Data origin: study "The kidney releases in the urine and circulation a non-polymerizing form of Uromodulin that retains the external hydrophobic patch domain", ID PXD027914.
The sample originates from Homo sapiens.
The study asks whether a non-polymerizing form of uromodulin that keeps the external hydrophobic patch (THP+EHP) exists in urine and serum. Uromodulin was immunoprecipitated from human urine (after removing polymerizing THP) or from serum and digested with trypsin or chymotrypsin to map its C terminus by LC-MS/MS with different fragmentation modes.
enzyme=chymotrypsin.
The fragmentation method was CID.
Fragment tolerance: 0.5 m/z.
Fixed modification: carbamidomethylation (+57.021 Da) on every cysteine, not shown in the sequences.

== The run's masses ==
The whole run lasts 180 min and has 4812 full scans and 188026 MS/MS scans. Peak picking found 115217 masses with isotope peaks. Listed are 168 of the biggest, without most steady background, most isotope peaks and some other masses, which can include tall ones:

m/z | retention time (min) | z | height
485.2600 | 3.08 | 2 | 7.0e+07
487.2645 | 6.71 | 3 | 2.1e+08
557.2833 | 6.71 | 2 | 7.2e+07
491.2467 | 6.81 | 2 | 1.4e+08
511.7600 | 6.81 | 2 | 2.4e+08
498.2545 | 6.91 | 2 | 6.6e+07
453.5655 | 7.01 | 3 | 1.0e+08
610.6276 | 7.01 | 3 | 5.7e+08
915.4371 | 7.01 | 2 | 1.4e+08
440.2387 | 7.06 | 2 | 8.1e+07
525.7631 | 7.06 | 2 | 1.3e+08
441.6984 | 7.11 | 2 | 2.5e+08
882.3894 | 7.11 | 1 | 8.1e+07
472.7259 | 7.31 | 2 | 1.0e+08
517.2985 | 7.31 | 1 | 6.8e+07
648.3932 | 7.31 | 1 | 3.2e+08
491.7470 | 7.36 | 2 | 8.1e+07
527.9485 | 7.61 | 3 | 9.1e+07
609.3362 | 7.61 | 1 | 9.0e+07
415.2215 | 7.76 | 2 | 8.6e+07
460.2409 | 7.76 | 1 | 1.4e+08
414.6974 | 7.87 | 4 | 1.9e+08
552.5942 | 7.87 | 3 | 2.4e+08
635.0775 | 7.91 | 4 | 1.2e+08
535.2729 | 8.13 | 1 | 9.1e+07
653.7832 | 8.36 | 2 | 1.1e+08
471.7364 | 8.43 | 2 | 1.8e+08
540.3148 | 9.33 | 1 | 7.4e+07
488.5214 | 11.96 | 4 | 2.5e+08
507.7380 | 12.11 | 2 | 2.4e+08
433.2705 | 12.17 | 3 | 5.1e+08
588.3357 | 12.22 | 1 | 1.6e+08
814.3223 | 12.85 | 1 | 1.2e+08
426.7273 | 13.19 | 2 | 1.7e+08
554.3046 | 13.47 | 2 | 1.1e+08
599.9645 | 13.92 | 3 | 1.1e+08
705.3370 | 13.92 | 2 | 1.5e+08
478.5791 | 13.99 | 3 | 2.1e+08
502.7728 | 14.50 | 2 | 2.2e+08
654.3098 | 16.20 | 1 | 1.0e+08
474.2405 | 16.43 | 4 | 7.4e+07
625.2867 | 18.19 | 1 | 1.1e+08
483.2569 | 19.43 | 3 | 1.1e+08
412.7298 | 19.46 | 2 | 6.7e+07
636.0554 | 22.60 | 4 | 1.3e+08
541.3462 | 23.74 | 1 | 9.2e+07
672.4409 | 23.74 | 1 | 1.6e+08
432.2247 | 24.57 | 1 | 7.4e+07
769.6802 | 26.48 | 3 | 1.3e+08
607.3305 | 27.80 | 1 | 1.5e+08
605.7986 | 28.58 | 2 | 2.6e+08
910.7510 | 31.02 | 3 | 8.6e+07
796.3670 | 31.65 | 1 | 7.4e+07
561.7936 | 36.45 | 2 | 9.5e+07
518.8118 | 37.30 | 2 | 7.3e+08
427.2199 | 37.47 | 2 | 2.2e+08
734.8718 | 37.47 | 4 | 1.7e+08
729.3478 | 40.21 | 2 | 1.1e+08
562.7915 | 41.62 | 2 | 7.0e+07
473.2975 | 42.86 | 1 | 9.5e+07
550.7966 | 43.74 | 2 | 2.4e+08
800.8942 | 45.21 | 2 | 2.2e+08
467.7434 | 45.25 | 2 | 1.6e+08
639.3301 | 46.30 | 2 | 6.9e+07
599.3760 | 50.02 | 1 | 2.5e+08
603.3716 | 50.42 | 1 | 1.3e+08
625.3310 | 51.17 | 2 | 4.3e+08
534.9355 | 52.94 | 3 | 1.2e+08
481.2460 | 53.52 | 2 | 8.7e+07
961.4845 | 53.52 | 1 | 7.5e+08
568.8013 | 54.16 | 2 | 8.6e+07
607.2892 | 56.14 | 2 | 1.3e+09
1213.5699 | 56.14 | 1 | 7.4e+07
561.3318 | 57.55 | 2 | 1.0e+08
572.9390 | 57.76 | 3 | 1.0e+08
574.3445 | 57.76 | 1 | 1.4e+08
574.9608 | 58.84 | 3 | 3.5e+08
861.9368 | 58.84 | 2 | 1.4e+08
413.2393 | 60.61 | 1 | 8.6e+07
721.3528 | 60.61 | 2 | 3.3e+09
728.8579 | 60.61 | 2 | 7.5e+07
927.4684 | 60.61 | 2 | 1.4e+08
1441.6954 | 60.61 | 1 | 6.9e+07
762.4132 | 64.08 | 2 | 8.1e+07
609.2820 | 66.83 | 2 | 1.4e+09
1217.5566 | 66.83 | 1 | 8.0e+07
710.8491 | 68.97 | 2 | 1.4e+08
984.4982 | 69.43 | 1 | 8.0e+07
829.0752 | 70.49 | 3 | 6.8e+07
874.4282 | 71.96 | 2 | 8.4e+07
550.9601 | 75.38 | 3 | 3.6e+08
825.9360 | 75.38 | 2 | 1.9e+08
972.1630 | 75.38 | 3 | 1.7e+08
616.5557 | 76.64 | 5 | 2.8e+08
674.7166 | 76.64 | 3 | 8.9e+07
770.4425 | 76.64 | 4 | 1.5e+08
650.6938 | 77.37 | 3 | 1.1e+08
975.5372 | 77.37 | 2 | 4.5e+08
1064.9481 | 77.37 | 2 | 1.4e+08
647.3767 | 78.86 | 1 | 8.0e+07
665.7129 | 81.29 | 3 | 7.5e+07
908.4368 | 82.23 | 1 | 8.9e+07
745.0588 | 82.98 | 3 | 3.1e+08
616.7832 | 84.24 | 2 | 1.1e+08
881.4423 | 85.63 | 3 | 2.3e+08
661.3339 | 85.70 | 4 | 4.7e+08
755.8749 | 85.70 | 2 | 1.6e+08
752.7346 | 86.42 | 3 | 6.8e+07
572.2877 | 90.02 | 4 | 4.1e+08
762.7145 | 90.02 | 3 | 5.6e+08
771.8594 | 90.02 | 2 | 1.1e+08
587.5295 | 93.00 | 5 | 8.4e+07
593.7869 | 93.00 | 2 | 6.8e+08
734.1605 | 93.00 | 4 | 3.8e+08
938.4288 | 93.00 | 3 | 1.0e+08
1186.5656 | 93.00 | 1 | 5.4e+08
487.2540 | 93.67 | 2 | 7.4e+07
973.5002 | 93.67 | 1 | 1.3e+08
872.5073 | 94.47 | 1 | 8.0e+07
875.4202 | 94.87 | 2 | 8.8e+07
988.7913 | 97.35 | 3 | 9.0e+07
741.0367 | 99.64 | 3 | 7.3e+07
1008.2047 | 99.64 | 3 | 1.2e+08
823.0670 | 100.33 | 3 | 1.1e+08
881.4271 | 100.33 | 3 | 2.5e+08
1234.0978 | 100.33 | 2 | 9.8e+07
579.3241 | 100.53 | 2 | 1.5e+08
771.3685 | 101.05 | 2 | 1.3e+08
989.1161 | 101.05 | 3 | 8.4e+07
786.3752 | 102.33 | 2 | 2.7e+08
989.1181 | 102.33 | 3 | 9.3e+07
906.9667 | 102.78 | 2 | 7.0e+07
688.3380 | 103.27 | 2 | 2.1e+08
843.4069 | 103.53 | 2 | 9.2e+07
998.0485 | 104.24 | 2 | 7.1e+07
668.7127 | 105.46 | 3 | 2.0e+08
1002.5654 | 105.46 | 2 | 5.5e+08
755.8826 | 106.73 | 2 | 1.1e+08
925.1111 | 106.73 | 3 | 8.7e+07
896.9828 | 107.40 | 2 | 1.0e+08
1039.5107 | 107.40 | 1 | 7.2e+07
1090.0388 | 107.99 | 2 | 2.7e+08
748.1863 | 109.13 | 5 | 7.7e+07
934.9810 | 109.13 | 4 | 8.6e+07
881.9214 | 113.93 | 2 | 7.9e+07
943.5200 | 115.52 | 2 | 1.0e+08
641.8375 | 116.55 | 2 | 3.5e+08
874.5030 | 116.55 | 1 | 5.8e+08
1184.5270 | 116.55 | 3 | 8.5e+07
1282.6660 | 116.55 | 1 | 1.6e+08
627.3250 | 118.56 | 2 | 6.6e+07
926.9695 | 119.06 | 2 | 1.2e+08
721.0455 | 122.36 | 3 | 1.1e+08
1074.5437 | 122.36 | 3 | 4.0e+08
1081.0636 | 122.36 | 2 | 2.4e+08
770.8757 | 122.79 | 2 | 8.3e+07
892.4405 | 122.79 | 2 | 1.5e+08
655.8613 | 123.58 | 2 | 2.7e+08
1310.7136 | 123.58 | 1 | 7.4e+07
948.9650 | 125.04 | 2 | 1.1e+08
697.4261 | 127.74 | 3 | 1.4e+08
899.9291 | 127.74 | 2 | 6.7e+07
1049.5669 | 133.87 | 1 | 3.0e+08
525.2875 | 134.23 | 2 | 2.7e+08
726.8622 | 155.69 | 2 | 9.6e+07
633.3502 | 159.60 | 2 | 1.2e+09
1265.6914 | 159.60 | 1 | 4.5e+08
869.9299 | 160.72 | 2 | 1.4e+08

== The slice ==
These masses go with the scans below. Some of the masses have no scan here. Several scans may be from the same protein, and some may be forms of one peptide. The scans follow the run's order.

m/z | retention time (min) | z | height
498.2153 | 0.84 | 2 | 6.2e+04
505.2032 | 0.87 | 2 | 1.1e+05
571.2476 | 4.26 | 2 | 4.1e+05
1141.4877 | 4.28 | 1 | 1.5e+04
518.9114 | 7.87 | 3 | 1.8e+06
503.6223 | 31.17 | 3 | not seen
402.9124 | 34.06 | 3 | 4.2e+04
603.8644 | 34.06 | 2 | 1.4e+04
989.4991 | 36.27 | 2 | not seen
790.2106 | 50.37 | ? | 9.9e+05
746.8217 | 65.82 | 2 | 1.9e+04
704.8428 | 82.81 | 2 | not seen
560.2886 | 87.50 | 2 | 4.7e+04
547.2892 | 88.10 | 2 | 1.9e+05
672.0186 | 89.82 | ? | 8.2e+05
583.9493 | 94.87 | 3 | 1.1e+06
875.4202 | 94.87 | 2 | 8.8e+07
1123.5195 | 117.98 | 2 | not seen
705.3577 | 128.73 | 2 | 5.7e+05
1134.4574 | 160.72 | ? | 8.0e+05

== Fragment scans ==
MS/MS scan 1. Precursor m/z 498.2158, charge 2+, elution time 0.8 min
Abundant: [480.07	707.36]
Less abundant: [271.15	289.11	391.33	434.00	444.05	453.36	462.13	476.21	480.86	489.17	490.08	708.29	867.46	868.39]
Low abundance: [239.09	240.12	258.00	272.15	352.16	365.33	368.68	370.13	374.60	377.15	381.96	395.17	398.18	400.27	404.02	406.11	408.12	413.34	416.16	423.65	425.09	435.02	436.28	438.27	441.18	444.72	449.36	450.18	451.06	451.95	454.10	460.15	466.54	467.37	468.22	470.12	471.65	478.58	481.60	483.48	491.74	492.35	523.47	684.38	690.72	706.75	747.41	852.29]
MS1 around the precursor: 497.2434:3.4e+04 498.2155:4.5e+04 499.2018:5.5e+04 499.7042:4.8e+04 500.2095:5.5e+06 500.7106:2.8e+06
Assignments: 271.15 is b2-H2O+, 289.11 is b2+, 449.36 is y3-NH3+, 489.17 is precursor-H2O++, 707.36 is y6+, 708.29 is y6+ 13C, 867.46 is y7+, 868.39 is y7+ 13C
Top hit: KCPSGCRM (prob. 0.99)
From: Fibrinogen alpha chain (FGA, P02671)

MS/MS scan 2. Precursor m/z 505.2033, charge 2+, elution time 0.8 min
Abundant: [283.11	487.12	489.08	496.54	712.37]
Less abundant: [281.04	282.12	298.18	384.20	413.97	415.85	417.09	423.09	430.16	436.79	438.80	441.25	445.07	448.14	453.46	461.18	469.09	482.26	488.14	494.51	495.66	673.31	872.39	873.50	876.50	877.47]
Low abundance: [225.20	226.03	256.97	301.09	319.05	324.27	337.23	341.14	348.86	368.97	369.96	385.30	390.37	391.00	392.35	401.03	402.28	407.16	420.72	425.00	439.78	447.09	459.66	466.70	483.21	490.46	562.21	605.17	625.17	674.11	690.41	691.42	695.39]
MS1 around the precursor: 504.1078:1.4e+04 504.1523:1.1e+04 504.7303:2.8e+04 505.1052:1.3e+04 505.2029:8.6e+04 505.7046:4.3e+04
Assignments: 298.18 is b2+, 337.23 is y3+, 436.79 is y7++, 496.54 is precursor-H2O++, 673.31 is b5+, 695.39 is y6-NH3+, 712.37 is y6+, 872.39 is y7+, 873.50 is y7+ 13C
Top hit: HCSCKNGF (prob. 0.98)
From: Vitamin K-dependent protein S (PROS1, P07225)

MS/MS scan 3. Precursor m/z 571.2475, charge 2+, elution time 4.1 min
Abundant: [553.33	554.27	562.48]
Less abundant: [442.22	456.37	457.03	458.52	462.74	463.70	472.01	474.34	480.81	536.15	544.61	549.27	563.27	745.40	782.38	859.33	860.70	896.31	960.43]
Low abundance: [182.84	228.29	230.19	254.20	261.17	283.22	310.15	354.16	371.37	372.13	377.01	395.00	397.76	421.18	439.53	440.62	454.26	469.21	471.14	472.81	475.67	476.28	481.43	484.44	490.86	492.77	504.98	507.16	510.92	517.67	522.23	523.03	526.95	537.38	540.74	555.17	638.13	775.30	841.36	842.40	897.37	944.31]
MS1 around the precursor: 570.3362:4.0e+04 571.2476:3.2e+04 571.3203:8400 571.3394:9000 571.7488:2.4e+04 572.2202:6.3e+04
Assignments: 283.22 is y2+, 474.34 is b5+, 480.81 is b9++, 484.44 is y8++, 562.48 is precursor-H2O++, 745.40 is b7+, 782.38 is y6+, 841.36 is b8-H2O+, 842.40 is b8-NH3+, 859.33 is b8+, 896.31 is y7+, 897.37 is y7+ 13C, 960.43 is b9+
Top hit: SSANNRDNTY (prob. 0.99)
From: Fibrinogen alpha chain (FGA, P02671)

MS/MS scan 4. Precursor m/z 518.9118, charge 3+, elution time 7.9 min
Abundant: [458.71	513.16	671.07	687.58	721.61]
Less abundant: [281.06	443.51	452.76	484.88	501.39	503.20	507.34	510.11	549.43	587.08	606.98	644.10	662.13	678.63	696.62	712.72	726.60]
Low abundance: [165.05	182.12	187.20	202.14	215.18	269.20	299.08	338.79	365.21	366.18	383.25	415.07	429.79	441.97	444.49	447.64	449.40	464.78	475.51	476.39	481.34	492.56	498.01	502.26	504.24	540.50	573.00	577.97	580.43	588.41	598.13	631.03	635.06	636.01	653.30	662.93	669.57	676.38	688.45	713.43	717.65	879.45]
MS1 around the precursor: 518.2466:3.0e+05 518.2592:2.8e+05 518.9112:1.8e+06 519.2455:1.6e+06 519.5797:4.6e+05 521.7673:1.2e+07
Assignments: 182.12 is y1+, 187.20 is a2+, 215.18 is b2+, 269.20 is y2+, 365.21 is y3-H2O+, 383.25 is y3+, 429.79 is b10+++, 458.71 is b11+++, 481.34 is y11+++, 484.88 is y7++, 503.20 is y4-NH3+, 504.24 is y4-NH3+ 13C, 513.16 is precursor-H2O+++, 549.43 is y8++, 587.08 is b9++, 606.98 is y9++, 644.10 is b10++, 671.07 is y10++, 676.38 is y5+, 678.63 is b11-H2O++, 687.58 is b11++, 721.61 is y11++, 879.45 is b7+
Top hit: LTKDEYERHNSY (prob. 0.99)

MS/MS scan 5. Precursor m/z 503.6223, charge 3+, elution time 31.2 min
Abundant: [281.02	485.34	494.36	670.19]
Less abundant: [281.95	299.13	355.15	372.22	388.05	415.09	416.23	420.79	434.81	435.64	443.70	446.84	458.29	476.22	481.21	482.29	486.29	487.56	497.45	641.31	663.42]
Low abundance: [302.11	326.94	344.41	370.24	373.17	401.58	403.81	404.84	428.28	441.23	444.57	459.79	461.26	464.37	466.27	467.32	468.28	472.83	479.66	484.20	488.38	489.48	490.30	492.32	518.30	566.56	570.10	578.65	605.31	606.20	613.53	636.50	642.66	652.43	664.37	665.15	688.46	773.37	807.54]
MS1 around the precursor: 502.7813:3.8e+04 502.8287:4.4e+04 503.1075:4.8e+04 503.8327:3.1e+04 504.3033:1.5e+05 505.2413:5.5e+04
Assignments: 613.53 is y11++, 652.43 is y6+, 670.19 is y12++
Top hit: AVLDKAMKAKVATY (prob. 0.30) or other (prob. 0.70)
From: Vitamin K-dependent protein S (PROS1, P07225), if the peptide is right

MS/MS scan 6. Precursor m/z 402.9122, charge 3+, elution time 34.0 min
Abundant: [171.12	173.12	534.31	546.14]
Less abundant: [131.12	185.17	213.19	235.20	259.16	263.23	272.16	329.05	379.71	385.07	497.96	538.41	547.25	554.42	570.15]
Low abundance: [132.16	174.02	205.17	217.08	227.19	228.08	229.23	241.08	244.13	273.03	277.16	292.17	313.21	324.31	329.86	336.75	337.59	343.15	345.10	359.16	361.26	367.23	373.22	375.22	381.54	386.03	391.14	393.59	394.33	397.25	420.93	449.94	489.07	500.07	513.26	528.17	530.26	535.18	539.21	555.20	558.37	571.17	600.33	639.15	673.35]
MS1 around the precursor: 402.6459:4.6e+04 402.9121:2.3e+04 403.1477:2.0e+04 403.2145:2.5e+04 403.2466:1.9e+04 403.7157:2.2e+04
Assignments: 185.17 is a2+, 213.19 is b2+, 373.22 is y3+, 497.96 is y8++, 538.41 is b9++, 554.42 is y9++
Top hit: VIEKVQHIQL (prob. 0.95)
From: Fibrinogen alpha chain (FGA, P02671)

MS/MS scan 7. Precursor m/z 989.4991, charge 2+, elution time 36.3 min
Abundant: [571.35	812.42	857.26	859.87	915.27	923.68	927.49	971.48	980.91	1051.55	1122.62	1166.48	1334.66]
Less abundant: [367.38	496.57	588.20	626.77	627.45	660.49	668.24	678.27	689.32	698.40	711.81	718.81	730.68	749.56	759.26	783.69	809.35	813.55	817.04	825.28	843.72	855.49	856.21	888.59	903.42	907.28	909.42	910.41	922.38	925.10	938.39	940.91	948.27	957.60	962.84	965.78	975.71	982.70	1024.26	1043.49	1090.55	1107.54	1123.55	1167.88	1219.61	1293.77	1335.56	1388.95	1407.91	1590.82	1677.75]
Assignments: 571.35 is b5+, 759.26 is y6+, 812.42 is b7+, 813.55 is b7+ 13C, 859.87 is b14++, 888.59 is y7+, 909.42 is b8-H2O+, 927.49 is b8+, 980.91 is precursor-H2O++, 1051.55 is y8+, 1090.55 is b9+, 1166.48 is y9+, 1219.61 is b10+, 1334.66 is b11+, 1335.56 is b11+ 13C, 1590.82 is b13+
Top hit: AREVDLKDYEDQQKQL (prob. 0.99)
From: Fibrinogen alpha chain (FGA, P02671)

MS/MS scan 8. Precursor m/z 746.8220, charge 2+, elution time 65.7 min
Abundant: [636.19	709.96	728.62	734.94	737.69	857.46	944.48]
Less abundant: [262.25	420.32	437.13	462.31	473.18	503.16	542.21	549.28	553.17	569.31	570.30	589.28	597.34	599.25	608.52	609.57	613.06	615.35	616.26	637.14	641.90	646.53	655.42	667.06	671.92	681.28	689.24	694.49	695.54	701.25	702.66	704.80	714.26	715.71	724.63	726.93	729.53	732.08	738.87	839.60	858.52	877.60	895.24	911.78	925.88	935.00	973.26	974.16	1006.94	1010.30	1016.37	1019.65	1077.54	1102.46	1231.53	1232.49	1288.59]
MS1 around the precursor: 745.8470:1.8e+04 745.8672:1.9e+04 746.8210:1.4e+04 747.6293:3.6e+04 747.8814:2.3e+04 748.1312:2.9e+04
Assignments: 262.25 is y2+, 462.31 is y4+, 549.28 is y5+, 615.35 is a5+, 636.19 is y6+, 737.69 is precursor-H2O++, 857.46 is b7+, 858.52 is b7+ 13C, 944.48 is b8+, 1102.46 is b10+, 1231.53 is b11+, 1232.49 is b11+ 13C, 1288.59 is b12+
Top hit: HIDYNN(deam)VSSAEGW (prob. 0.55) or HIDYN(deam)NVSSAEGW (prob. 0.40)
From: Vitamin K-dependent protein S (PROS1, P07225)

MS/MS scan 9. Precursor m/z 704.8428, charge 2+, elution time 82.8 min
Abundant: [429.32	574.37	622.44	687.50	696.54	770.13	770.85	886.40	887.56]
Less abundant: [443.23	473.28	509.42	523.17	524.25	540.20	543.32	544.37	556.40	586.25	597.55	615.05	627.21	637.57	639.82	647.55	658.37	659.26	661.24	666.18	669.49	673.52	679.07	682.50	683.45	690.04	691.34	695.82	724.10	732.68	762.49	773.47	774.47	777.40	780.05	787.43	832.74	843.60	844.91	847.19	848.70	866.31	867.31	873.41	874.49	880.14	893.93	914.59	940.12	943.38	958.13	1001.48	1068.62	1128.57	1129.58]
Assignments: 523.17 is y4+, 543.32 is b5+, 622.44 is b11++ or y5+, 658.37 is b6+, 695.82 is precursor-H2O++, 787.43 is b7+, 866.31 is y7+, 886.40 is b8+, 1128.57 is b10+
Top hit: MKGLIDEVNQDF (prob. 0.99)
From: Fibrinogen alpha chain (FGA, P02671)

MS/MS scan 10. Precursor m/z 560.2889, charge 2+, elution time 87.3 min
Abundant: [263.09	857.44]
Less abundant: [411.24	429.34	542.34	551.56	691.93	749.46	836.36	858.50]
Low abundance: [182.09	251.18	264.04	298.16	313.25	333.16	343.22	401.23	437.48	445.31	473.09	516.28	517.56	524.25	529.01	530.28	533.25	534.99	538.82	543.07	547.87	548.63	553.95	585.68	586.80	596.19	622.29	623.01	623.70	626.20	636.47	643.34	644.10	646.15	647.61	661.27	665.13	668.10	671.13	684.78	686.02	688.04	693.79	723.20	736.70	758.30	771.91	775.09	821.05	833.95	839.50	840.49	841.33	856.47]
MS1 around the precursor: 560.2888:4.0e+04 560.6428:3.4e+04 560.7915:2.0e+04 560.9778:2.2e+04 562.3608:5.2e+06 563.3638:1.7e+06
Assignments: 263.09 is y2+, 343.22 is a4+, 411.24 is b5-NH3+, 524.25 is b6-H2O+, 542.34 is b6+, 551.56 is precursor-H2O++, 749.46 is y7+, 758.30 is b8+, 836.36 is y8+, 839.50 is b9-H2O+, 840.49 is b9-NH3+, 841.33 is b9-NH3+ 13C, 857.44 is b9+, 858.50 is b9+ 13C
Top hit: ALVSGNN(deam)TVPF (prob. 0.90) or ALVSGN(deam)NTVPF (prob. 0.10)
From: Vitamin K-dependent protein S (PROS1, P07225)

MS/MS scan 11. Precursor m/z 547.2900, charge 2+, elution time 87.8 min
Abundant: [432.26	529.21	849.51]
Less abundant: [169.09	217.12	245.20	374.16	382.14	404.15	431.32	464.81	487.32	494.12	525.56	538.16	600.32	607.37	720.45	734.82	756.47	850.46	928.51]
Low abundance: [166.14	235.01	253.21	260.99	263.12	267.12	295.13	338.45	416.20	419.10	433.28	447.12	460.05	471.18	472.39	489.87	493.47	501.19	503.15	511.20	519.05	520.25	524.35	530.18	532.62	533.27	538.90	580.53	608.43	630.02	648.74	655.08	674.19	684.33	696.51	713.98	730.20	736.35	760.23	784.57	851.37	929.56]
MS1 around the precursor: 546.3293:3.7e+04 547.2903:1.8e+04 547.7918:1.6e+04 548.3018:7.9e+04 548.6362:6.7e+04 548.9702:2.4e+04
Assignments: 166.14 is y1+, 217.12 is a2+, 245.20 is b2+, 263.12 is y2-H2O+, 374.16 is b3+, 464.81 is b8++, 487.32 is b4+, 538.16 is precursor-H2O++, 600.32 is b5+, 607.37 is y5+, 608.43 is y5+ 13C, 720.45 is y6+, 756.47 is b6+, 849.51 is y7+, 850.46 is y7+ 13C, 928.51 is b8+, 929.56 is b8+ 13C
Top hit: IMEILRGDF (prob. 0.99)
From: Fibrinogen alpha chain (FGA, P02671)

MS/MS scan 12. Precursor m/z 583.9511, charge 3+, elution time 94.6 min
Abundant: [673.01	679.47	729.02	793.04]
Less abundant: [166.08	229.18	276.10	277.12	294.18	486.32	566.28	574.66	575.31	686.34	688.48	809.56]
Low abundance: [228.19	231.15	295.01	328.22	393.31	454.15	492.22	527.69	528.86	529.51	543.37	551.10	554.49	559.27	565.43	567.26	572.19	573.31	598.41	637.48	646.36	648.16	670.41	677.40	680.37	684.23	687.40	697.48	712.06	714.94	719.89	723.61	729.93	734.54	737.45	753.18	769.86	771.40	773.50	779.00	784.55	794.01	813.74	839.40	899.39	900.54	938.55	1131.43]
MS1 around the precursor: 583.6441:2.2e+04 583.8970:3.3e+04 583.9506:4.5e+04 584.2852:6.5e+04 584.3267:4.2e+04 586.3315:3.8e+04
Assignments: 166.08 is y1+, 276.10 is y2-H2O+, 294.18 is y2+, 393.31 is y3+, 566.28 is b10++, 679.47 is b12++, 686.34 is b6+, 687.40 is b6+ 13C, 729.02 is b13++, 773.50 is b7+, 793.04 is b14++, 1131.43 is b10+
Top hit: CVVVDISKDDPEVQF (prob. 0.99)

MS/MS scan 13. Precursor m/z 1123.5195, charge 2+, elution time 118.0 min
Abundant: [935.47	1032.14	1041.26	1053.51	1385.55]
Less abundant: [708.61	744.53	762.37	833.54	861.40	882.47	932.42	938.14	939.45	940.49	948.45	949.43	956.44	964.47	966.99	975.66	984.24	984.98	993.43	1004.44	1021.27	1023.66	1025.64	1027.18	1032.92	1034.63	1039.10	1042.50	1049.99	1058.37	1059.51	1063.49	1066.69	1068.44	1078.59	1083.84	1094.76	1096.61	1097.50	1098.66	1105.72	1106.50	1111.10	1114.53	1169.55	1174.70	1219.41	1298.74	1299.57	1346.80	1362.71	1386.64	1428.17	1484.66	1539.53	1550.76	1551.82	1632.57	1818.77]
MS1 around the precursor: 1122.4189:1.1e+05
Assignments: 762.37 is b7+, 861.40 is b8+, 939.45 is y9+, 940.49 is y9+ 13C, 948.45 is b9+, 1041.26 is b20++, 1059.51 is b10-H2O+, 1068.44 is y10+, 1114.53 is precursor-H2O++, 1169.55 is y11+, 1385.55 is y13+, 1386.64 is y13+ 13C, 1484.66 is y14+, 1550.76 is b14+
Top hit: SPMLGEFVSETESRGSESGIF (prob. 0.90)
From: Fibrinogen alpha chain (FGA, P02671)

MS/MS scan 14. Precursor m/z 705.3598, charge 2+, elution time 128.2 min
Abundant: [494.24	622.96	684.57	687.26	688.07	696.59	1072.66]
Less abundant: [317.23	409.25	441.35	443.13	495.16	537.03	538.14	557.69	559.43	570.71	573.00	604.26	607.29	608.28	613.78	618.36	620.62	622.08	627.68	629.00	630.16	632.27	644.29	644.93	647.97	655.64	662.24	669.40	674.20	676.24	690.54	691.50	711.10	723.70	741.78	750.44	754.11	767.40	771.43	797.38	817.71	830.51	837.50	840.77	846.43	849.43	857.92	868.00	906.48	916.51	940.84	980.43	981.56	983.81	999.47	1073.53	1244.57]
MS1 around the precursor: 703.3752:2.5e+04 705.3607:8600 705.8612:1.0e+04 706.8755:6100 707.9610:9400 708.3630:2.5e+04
Relative to scan 11, this peptide measures about 316.14 Da heavier. The peaks in common include that scan's y5+ and y7+. Shifted by that mass, divided by the ion's charge: scan 11's b5+ to 916.51 (b8+ here), b6+ to 1072.66 (b9+ here), b8+ to 1244.57 (b11+ here), b8++ to 622.96 (b11++ here).
Assignments: 317.23 is b3+, 494.24 is y4+, 495.16 is y4+ 13C, 607.29 is y5+, 608.28 is y5+ 13C, 622.96 is b11++, 696.59 is precursor-H2O++, 849.43 is y7+, 916.51 is b8+, 980.43 is y8+, 1072.66 is b9+, 1073.53 is b9+ 13C, 1244.57 is b11+
Top hit: TTNIMEILRGDF (prob. 0.99)
From: Fibrinogen alpha chain (FGA, P02671)

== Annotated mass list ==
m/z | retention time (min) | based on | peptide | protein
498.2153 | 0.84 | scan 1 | KCPSGCRM | FGA
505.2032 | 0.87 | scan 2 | HCSCKNGF | PROS1
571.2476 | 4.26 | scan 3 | SSANNRDNTY | FGA
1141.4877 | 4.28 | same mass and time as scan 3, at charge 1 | SSANNRDNTY | FGA
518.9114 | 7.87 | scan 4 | LTKDEYERHNSY | -
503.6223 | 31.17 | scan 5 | AVLDKAMKAKVATY (only a guess) | PROS1, if the peptide is right
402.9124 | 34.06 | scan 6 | VIEKVQHIQL | FGA
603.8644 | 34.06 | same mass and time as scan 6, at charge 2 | VIEKVQHIQL | FGA
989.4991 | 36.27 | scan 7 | AREVDLKDYEDQQKQL | FGA
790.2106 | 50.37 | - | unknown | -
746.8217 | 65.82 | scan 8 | HIDYNN(deam)VSSAEGW (site uncertain) | PROS1
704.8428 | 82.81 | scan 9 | MKGLIDEVNQDF | FGA
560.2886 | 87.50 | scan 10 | ALVSGNN(deam)TVPF (site uncertain) | PROS1
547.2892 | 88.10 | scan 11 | IMEILRGDF | FGA
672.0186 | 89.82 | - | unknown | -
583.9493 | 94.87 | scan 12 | CVVVDISKDDPEVQF | -
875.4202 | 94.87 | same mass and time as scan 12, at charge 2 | CVVVDISKDDPEVQF | -
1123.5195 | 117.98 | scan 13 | SPMLGEFVSETESRGSESGIF | FGA
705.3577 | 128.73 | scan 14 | TTNIMEILRGDF | FGA
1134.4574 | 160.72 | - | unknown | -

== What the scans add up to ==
- Scans 1, 3, 6, 7, 9, 11, 13 and 14: 8 peptides of Fibrinogen alpha chain (FGA, P02671). These scans cover residues 63-81, 106-127, 145-154, 189-204 and 534-554 of its 866 residues.
- Scans 2, 8 and 10: 3 peptides of Vitamin K-dependent protein S (PROS1, P07225). These scans cover residues 183-190, 494-506 and 525-535 of its 676 residues. Scan 5 may belong here too.